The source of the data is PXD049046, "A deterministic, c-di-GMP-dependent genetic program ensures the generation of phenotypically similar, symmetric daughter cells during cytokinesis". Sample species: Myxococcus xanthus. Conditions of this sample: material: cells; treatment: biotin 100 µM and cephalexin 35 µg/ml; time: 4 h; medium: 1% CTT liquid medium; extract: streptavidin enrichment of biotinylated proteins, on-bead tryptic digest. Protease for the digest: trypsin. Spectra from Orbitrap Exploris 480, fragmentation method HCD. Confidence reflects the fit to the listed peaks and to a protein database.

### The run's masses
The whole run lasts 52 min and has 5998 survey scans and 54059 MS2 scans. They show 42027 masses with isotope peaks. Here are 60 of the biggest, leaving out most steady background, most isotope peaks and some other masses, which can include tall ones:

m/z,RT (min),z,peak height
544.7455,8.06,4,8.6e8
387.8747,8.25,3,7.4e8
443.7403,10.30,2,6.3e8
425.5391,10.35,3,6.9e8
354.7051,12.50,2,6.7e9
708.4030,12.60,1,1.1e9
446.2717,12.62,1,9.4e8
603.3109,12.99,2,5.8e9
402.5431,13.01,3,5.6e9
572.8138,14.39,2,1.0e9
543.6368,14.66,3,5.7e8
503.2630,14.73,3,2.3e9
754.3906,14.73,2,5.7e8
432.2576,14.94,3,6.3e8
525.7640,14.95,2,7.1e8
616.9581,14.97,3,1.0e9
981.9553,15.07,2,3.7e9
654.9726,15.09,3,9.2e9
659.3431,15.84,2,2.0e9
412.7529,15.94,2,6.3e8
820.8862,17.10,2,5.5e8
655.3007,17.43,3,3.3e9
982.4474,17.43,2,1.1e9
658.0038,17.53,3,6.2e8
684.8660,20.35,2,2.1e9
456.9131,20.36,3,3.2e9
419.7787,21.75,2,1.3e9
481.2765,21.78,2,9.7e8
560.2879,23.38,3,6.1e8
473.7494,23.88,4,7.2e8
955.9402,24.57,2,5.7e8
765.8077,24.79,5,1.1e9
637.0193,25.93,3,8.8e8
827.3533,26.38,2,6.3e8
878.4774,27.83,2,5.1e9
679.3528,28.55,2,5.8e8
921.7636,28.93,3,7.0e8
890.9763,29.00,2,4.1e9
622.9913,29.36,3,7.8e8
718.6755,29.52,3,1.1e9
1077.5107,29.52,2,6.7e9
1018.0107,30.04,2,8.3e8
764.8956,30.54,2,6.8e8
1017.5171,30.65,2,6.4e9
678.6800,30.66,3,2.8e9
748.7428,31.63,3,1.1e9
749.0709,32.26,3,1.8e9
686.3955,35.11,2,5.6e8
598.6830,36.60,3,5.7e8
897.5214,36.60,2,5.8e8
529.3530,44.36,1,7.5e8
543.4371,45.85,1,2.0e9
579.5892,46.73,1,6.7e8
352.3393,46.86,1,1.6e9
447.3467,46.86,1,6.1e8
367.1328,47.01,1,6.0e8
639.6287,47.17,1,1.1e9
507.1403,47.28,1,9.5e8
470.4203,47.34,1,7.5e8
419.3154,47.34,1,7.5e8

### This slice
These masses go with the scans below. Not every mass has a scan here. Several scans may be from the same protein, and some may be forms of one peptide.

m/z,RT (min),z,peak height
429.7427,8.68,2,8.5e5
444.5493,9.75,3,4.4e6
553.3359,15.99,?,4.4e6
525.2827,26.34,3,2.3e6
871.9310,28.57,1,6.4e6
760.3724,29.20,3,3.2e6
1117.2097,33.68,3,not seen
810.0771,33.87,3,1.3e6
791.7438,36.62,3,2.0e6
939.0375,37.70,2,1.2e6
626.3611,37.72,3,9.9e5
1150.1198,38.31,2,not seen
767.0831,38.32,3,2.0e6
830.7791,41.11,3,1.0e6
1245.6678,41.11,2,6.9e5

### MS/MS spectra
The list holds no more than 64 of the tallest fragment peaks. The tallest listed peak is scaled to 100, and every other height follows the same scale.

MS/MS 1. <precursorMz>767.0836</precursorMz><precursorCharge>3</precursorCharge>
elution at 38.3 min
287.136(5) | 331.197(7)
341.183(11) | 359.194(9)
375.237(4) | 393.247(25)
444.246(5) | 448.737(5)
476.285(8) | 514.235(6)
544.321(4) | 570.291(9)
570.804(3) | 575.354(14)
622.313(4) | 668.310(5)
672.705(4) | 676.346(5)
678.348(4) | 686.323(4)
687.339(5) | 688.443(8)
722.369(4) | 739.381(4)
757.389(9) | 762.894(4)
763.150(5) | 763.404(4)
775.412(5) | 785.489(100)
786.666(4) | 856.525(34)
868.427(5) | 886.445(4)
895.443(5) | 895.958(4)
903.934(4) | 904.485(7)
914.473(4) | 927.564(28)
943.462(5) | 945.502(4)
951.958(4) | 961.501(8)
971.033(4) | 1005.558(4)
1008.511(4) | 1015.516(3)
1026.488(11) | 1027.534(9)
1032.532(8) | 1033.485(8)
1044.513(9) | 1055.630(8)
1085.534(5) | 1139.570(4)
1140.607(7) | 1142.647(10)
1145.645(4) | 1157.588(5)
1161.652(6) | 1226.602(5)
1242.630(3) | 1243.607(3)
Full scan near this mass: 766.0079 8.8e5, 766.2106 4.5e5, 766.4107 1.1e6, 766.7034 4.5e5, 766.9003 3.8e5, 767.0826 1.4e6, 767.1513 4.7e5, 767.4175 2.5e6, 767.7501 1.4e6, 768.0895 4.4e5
Matched peaks:
| m/z | ion |
|---|---|
| 375.24 | y3 |
| 476.29 | y4 |
| 575.35 | y5 |
| 688.44 | y6 |
| 785.49 | y7 |
| 393.25 | y7 2+ |
| 856.53 | y8 |
| 927.56 | y9 |
| 1055.63 | y10 |
| 1142.65 | y11 |
| 971.03 | y19 2+ |
| 359.19 | b4 |
| 757.39 | b8 |
| 943.46 | b10 |
| 1044.51 | b11 |
| 1157.59 | b12 |
| 763.40 | y15-NH3 2+ |
| 341.18 | b4-H2O |
| 739.38 | b8-H2O |
| 1026.49 | b11-H2O |
| 1139.57 | b12-H2O |
| 1226.60 | b13-H2O |
| 331.20 | a4 |
| 287.14 | internal SQA |
| 514.24 | internal PMGLD |
Match: TGSLPMGLDATLSQAAPLVTSLR
Probability correct: 99%
Protein: Methylmalonyl-CoA mutase, beta subunit (mutA, Q1DA38)

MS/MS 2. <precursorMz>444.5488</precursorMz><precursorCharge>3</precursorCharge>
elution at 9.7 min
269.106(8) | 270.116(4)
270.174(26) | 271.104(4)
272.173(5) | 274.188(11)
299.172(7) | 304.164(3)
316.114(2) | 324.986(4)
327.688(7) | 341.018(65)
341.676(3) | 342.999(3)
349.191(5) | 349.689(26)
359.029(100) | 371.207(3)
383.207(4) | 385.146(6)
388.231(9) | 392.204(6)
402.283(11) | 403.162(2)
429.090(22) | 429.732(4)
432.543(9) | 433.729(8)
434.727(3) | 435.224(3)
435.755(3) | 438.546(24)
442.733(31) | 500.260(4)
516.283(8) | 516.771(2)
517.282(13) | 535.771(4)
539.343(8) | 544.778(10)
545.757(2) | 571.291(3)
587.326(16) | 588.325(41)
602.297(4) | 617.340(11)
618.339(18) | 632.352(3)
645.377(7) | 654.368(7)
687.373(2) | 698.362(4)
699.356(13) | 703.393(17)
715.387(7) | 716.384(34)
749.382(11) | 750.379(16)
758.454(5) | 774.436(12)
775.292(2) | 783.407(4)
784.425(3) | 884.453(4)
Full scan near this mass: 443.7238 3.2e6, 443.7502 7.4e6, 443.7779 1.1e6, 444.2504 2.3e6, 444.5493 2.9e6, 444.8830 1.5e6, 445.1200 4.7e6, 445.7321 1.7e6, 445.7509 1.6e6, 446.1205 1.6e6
Matched peaks:
| m/z | ion |
|---|---|
| 274.19 | y2 |
| 402.28 | y3 |
| 539.34 | y4 |
| 270.17 | y4 2+ |
| 654.37 | y5 |
| 327.69 | y5 2+ |
| 783.41 | y6 |
| 884.45 | y7 |
| 442.73 | y7 2+ |
| 544.78 | y9 2+ |
| 602.30 | y10 2+ |
| 383.21 | y6-H2O 2+ |
| 433.73 | y7-H2O 2+ |
| 535.77 | y9-H2O 2+ |
| 775.29 | b7-H2O |
| 438.55 | p-H2O 3+ |
Match: QDGFTEDHKVR
Probability correct: 99%
Protein: Pilus assembly protein TadA (BHS09_15020, A0AAE6FZH6)
Probable second peptide in the scan: GLQAQNVR, charge 2, m/z 443.25; its peaks: b3 299.17, y3 388.23, y5 587.33, y6 715.39

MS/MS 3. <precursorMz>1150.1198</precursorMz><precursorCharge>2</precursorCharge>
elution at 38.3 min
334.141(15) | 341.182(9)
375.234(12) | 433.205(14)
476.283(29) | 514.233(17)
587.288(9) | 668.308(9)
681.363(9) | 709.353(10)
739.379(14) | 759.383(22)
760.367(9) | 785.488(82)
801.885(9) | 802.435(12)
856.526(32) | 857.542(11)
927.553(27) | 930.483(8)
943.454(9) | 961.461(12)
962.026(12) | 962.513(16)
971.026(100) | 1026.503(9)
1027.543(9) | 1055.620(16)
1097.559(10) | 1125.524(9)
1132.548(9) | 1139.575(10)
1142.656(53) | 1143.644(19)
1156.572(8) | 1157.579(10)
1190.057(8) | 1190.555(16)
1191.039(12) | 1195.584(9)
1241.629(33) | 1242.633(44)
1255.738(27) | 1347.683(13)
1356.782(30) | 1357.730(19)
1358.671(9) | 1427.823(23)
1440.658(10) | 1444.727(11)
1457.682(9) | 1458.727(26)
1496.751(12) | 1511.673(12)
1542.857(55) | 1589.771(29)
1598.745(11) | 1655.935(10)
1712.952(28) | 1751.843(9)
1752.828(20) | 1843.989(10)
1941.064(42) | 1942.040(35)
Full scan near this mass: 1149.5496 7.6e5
Same neutral mass as scan 1, in a different charge state and at about the same time. The peaks in common include that scan's b12, y3, y4, y7, y8, y10, y11 and y19 2+.
Matched peaks:
| m/z | ion |
|---|---|
| 375.23 | y3 |
| 476.28 | y4 |
| 785.49 | y7 |
| 856.53 | y8 |
| 1055.62 | y10 |
| 1142.66 | y11 |
| 1255.74 | y12 |
| 1356.78 | y13 |
| 1427.82 | y14 |
| 1542.86 | y15 |
| 1655.94 | y16 |
| 1712.95 | y17 |
| 1843.99 | y18 |
| 1941.06 | y19 |
| 971.03 | y19 2+ |
| 587.29 | b6 |
| 943.45 | b10 |
| 1157.58 | b12 |
| 962.03 | y19-H2O 2+ |
| 962.51 | y19-NH3 2+ |
| 341.18 | b4-H2O |
| 739.38 | b8-H2O |
| 1139.58 | b12-H2O |
| 1496.75 | b16-H2O |
| 514.23 | internal PMGLD |
Match: TGSLPMGLDATLSQAAPLVTSLR
Probability correct: 99%
Protein: Methylmalonyl-CoA mutase, beta subunit (mutA, Q1DA38)
Probable second peptide in the scan: GFEVLYMTDPVDEWAAQGLR, charge 2, m/z 1149.05; its peaks: b3 334.14, b4 433.21, b6 709.35, y8 930.48, y11 1241.63

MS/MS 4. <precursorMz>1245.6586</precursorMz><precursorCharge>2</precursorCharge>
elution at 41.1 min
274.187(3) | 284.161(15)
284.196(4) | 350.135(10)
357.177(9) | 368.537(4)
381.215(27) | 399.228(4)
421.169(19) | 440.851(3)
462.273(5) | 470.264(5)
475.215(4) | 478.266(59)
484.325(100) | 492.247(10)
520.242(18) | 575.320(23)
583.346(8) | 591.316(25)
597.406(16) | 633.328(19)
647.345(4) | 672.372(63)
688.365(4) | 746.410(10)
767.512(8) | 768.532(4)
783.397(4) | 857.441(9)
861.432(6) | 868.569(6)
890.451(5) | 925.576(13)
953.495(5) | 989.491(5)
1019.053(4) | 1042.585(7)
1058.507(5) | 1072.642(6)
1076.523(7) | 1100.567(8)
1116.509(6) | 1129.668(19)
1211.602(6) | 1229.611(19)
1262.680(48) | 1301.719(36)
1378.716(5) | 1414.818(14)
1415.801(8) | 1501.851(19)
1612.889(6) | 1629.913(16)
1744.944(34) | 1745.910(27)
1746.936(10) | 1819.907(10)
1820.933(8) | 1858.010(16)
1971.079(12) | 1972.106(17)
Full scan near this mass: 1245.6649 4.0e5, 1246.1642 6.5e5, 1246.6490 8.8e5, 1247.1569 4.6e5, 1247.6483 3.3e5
Matched peaks:
| m/z | ion |
|---|---|
| 274.19 | y2 |
| 484.33 | y4 |
| 597.41 | y5 |
| 767.51 | y7 |
| 868.57 | y8 |
| 925.58 | y9 |
| 1072.64 | y10 |
| 1129.67 | y11 |
| 1301.72 | y13 |
| 1414.82 | y14 |
| 1501.85 | y15 |
| 1629.91 | y16 |
| 1744.94 | y17 |
| 1858.01 | y18 |
| 1971.08 | y19 |
| 350.14 | b3 |
| 421.17 | b4 |
| 520.24 | b5 |
| 633.33 | b6 |
| 746.41 | b7 |
| 861.43 | b8 |
| 989.49 | b9 |
| 1076.52 | b10 |
| 1612.89 | y16-NH3 |
| 1058.51 | b10-H2O |
| 1229.61 | b12-NH3 |
| 492.25 | a5 |
| 284.20 | internal AVL |
| 357.18 | internal LDQ |
| 470.26 | internal LLDQ |
Match: AYDAVLLDQSLGDGFGTGLIPLVR
Probability correct: 90%
Protein: RedF (redF, Q5U9F3)

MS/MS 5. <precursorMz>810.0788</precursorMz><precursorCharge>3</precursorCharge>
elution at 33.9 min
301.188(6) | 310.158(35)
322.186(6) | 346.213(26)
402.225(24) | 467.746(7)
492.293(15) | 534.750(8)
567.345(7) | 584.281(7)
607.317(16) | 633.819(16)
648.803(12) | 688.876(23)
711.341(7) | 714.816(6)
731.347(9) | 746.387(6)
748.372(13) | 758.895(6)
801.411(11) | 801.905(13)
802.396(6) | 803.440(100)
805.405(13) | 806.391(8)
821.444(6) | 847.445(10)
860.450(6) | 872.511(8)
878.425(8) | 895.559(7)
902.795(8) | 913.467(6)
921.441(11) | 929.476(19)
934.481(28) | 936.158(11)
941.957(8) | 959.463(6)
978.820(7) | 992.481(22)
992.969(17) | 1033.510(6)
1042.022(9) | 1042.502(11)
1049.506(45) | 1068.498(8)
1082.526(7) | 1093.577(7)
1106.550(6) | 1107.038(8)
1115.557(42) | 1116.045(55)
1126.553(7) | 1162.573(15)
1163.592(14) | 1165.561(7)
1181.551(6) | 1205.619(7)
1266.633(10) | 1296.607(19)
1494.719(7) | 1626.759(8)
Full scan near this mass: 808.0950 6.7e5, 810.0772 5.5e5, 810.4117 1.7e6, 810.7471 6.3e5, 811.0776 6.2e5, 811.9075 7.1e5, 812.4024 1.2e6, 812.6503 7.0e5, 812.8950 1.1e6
Matched peaks:
| m/z | ion |
|---|---|
| 322.19 | y2 |
| 492.29 | y4 |
| 607.32 | y5 |
| 803.44 | y7 |
| 402.23 | y7 2+ |
| 934.48 | y8 |
| 467.75 | y8 2+ |
| 1049.51 | y9 |
| 1162.57 | y10 |
| 758.90 | y11 2+ |
| 941.96 | y15 2+ |
| 992.48 | y16 2+ |
| 1042.02 | y17 2+ |
| 1115.56 | y18 2+ |
| 346.21 | b3 |
| 1266.63 | b10 |
| 633.82 | b10 2+ |
| 1494.72 | b12 |
| 1033.51 | y17-NH3 2+ |
| 1106.55 | y18-H2O 2+ |
| 1107.04 | y18-NH3 2+ |
Match: VVFVTGHDGK[Biotin]IDMPVDAVFR
Probability correct: 90%
Protein: RedF (redF, Q5U9F3)

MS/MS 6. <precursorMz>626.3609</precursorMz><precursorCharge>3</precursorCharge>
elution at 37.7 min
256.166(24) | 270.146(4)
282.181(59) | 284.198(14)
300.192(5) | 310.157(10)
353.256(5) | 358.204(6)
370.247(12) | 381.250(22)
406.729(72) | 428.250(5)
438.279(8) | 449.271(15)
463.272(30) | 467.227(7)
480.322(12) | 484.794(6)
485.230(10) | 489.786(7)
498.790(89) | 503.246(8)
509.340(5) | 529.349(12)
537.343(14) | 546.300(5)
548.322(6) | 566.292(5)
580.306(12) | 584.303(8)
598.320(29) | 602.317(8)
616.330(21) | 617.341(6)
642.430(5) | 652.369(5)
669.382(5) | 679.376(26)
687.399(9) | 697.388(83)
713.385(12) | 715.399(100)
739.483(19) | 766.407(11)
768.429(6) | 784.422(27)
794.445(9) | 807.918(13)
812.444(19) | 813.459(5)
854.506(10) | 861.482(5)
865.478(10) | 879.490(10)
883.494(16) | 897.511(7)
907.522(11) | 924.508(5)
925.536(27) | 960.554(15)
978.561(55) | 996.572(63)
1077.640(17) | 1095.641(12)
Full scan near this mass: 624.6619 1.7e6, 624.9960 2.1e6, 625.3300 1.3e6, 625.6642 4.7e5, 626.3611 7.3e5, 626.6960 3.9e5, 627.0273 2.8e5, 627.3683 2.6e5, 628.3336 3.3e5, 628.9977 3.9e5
Matched peaks:
| m/z | ion |
|---|---|
| 529.35 | y5 |
| 642.43 | y6 |
| 739.48 | y7 |
| 370.25 | y7 2+ |
| 854.51 | y8 |
| 256.17 | b3 |
| 924.51 | b8 |
Match: AALK[Biotin]GSLGVDPLGILAR
Probability correct: 35%
Protein: Methylmalonyl-CoA mutase, beta subunit (mutA, Q1DA38), if the peptide is right

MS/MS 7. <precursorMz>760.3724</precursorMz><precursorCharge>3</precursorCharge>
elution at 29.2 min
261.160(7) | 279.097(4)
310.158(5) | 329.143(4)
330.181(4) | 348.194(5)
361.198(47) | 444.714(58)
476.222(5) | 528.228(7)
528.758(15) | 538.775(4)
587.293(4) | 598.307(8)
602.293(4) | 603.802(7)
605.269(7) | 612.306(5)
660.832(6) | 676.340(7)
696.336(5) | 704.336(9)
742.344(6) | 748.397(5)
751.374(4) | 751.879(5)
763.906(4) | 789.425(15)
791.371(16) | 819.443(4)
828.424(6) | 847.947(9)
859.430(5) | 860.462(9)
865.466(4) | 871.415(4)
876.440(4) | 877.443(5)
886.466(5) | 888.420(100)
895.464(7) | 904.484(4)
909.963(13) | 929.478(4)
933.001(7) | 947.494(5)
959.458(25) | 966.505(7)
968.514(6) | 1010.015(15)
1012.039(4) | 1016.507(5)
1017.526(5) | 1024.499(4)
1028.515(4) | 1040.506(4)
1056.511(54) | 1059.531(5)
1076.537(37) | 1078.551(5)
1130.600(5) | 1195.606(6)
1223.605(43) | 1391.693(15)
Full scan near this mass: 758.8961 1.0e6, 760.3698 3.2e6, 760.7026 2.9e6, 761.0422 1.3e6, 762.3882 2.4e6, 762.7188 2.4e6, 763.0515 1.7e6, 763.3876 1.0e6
Matched peaks:
| m/z | ion |
|---|---|
| 361.20 | y2 |
| 476.22 | y3 |
| 605.27 | y4 |
| 704.34 | y5 |
| 791.37 | y6 |
| 888.42 | y7 |
| 444.71 | y7 2+ |
| 959.46 | y8 |
| 1056.51 | y9 |
| 528.76 | y9 2+ |
| 602.29 | y10 2+ |
| 1040.51 | y18 2+ |
| 329.14 | b3 |
| 676.34 | b6 |
| 789.43 | b7 |
| 860.46 | b8 |
| 947.49 | b9 |
| 1076.54 | b10 |
| 538.78 | b10 2+ |
| 1223.61 | b11 |
| 612.31 | b11 2+ |
| 660.83 | b12 2+ |
| 1391.69 | b13 |
| 929.48 | b9-H2O |
| 1195.61 | a11 |
| 528.23 | internal PSVED |
Match: AQEPLHIASEFPAPSVEDWR
Probability correct: 99%
Protein: Methylmalonyl-CoA mutase, beta subunit (mutA, Q1DA38)

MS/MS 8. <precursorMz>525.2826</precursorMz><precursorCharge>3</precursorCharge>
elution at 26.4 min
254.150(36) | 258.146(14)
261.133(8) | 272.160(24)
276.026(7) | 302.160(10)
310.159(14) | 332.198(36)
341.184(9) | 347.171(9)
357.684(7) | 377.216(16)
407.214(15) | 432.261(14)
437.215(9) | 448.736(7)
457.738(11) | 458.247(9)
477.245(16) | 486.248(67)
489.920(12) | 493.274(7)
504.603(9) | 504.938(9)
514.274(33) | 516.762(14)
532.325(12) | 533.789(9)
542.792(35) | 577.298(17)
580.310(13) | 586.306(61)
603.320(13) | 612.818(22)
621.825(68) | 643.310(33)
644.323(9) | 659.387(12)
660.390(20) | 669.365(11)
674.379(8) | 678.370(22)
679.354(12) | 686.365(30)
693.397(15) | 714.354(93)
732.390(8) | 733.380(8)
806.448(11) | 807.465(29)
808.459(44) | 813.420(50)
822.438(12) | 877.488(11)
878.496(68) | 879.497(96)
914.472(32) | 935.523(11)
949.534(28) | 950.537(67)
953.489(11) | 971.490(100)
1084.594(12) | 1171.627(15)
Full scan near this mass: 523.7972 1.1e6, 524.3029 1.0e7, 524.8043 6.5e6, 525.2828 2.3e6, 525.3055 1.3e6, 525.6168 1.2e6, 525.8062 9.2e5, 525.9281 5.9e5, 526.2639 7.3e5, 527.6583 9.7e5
Matched peaks:
| m/z | ion |
|---|---|
| 377.22 | y3 |
| 514.27 | y4 |
| 643.31 | y5 |
| 714.35 | y6 |
| 357.68 | y6 2+ |
| 813.42 | y7 |
| 407.21 | y7 2+ |
| 914.47 | y8 |
| 457.74 | y8 2+ |
| 971.49 | y9 |
| 486.25 | y9 2+ |
| 542.79 | y10 2+ |
| 586.31 | y11 2+ |
| 621.83 | y12 2+ |
| 678.37 | y13 2+ |
| 332.20 | b3 |
| 448.74 | y8-H2O 2+ |
| 953.49 | y9-H2O |
| 477.25 | y9-H2O 2+ |
| 533.79 | y10-H2O 2+ |
| 577.30 | y11-H2O 2+ |
| 612.82 | y12-H2O 2+ |
| 669.37 | y13-H2O 2+ |
| 254.15 | internal LAS-H2O |
| 258.15 | internal SLG |
| 272.16 | internal LAS |
| 437.22 | internal VAEH |
Match: AFLASLGTVAEHTTR
Probability correct: 99%
Protein: Methylmalonyl-CoA mutase, beta subunit (mutA, Q1DA38)

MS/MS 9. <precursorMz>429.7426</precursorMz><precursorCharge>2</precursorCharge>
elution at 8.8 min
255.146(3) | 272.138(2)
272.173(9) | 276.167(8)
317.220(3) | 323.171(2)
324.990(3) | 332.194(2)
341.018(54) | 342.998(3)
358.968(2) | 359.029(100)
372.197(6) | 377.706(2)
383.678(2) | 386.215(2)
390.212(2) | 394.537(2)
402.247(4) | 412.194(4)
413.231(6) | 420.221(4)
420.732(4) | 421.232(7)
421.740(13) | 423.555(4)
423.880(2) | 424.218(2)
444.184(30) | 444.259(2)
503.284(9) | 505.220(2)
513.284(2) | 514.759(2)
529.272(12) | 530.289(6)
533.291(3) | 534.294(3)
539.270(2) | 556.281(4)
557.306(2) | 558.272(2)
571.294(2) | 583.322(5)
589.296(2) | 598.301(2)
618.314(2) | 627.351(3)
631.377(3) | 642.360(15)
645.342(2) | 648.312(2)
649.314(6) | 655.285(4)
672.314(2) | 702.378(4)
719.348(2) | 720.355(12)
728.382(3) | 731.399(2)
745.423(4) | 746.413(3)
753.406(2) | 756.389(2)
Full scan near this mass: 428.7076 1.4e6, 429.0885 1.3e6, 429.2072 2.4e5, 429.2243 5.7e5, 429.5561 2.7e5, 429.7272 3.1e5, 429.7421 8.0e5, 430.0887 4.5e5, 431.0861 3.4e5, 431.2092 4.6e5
Matched peaks: no assignments
Match: unknown

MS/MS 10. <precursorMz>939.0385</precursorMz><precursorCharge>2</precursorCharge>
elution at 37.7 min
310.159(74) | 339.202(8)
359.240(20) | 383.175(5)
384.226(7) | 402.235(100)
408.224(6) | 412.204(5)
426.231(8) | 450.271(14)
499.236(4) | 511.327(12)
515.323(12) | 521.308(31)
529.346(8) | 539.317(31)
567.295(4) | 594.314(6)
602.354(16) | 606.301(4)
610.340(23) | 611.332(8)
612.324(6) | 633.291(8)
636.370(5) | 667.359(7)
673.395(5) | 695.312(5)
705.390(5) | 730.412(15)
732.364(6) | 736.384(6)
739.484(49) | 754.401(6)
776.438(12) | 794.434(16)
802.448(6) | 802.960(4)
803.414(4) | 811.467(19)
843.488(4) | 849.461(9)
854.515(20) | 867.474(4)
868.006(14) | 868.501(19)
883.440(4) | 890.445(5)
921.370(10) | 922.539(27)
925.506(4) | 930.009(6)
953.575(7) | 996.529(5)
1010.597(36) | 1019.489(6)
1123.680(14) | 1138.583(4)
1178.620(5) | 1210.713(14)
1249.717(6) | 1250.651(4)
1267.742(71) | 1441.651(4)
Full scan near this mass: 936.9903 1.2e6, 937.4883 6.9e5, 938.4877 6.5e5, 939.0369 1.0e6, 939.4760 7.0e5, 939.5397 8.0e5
Matched peaks:
| m/z | ion |
|---|---|
| 359.24 | y3 |
| 529.35 | y5 |
| 739.48 | y7 |
| 854.52 | y8 |
| 953.58 | y9 |
| 1010.60 | y10 |
| 1123.68 | y11 |
| 1210.71 | y12 |
| 1267.74 | y13 |
| 811.47 | y14 2+ |
| 868.01 | y15 2+ |
| 610.34 | b4 |
| 667.36 | b5 |
| 754.40 | b6 |
| 867.47 | b7 |
| 1138.58 | b10 |
| 1249.72 | y13-H2O |
| 802.45 | y14-H2O 2+ |
| 802.96 | y14-NH3 2+ |
| 736.38 | b6-H2O |
| 849.46 | b7-H2O |
| 499.24 | internal K[Biotin]GS |
| 868.50 | y15 2+ isotope |
Match: AALK[Biotin]GSLGVDPLGILAR
Probability correct: 90%
Protein: Methylmalonyl-CoA mutase, beta subunit (mutA, Q1DA38)

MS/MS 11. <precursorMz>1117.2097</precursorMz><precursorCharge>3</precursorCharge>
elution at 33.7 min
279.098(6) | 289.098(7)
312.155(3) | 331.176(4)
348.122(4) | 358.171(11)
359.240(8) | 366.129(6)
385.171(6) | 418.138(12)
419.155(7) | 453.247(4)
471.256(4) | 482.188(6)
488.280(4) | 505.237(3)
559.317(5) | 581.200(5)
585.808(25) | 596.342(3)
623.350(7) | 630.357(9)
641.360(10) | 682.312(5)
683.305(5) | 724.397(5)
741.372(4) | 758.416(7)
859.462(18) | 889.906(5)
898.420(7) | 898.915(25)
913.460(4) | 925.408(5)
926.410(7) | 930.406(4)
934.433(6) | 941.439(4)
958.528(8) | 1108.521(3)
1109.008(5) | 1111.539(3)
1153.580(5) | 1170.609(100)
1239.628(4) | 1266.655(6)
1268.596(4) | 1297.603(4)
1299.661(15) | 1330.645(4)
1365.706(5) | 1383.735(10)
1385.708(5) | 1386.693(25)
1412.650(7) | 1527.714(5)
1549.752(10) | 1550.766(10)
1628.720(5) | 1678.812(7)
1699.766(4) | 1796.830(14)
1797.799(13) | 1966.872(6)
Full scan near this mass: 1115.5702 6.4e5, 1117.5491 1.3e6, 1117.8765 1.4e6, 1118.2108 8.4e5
Matched peaks:
| m/z | ion |
|---|---|
| 359.24 | y3 |
| 488.28 | y4 |
| 559.32 | y5 |
| 630.36 | y6 |
| 758.42 | y7 |
| 859.46 | y8 |
| 958.53 | y9 |
| 1170.61 | y11 |
| 585.81 | y11 2+ |
| 1299.66 | y12 |
| 1386.69 | y13 |
| 1549.75 | y14 |
| 1678.81 | y15 |
| 1966.87 | y17 |
| 358.17 | b4 |
| 471.26 | b5 |
| 641.36 | b7 |
| 1383.74 | b14 |
| 453.25 | b5-H2O |
| 623.35 | b7-H2O |
| 724.40 | b8-H2O |
| 1153.58 | b12-H2O |
| 1266.66 | b13-H2O |
| 1365.71 | b14-H2O |
| 1111.54 | p-NH3 3+ |
| 289.10 | internal C[Carbamidomethyl]Q |
| 312.16 | internal PDV |
| 418.14 | internal C[Carbamidomethyl]QE |
| 581.20 | internal C[Carbamidomethyl]QEY |
| 1550.77 | y14 isotope |
Match: GTQALGLTEGGWLVC[Carbamidomethyl]QEYSEPDVTQAAEAIR
Probability correct: 99%
Protein: Methylmalonyl-CoA mutase, beta subunit (mutA, Q1DA38)

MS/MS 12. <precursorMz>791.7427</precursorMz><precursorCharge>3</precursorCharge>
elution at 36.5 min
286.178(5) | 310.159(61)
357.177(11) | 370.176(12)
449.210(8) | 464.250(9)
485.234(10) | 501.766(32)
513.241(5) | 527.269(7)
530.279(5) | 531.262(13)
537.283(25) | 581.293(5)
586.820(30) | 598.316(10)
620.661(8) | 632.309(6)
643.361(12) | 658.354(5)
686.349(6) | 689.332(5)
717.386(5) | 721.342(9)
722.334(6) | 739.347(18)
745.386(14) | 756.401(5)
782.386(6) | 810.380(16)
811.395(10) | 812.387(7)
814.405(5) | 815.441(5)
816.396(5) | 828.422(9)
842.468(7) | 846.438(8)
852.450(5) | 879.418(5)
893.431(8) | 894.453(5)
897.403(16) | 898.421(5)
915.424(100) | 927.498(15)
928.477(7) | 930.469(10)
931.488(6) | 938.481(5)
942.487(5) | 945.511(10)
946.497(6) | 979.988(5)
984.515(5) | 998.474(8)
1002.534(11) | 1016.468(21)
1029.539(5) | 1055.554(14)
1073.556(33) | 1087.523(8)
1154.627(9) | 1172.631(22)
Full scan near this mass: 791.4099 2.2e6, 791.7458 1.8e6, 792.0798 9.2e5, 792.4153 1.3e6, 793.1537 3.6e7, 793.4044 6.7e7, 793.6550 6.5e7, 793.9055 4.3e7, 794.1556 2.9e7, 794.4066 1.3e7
Matched peaks: no assignments
Match: unidentified

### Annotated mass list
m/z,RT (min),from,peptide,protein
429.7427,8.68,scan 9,unknown,-
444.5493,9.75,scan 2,QDGFTEDHKVR,Pilus assembly protein TadA (A0AAE6FZH6)
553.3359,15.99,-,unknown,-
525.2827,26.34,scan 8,AFLASLGTVAEHTTR,mutA
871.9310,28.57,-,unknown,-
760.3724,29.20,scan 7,AQEPLHIASEFPAPSVEDWR,mutA
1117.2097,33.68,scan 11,GTQALGLTEGGWLVC[Carbamidomethyl]QEYSEPDVTQAAEAIR,mutA
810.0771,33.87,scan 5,VVFVTGHDGK[Biotin]IDMPVDAVFR,redF
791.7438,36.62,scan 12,unknown,-
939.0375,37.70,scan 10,AALK[Biotin]GSLGVDPLGILAR,mutA
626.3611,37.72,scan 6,AALK[Biotin]GSLGVDPLGILAR (only a guess),"mutA, if the peptide is right"
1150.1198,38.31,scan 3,TGSLPMGLDATLSQAAPLVTSLR,mutA
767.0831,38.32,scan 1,TGSLPMGLDATLSQAAPLVTSLR,mutA
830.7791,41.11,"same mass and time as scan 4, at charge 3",AYDAVLLDQSLGDGFGTGLIPLVR,redF
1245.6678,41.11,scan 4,AYDAVLLDQSLGDGFGTGLIPLVR,redF

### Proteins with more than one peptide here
- Scans 1, 3, 7, 8, 10 and 11: 5 peptides of Methylmalonyl-CoA mutase, beta subunit (mutA, Q1DA38). These scans cover residues 2-21, 68-98, 167-206 and 503-517 of its 626 residues. Scan 6 may belong here too.
- Scans 4 and 5: 2 peptides of RedF (redF, Q5U9F3). These scans cover residues 54-77 and 85-104 of its 127 residues.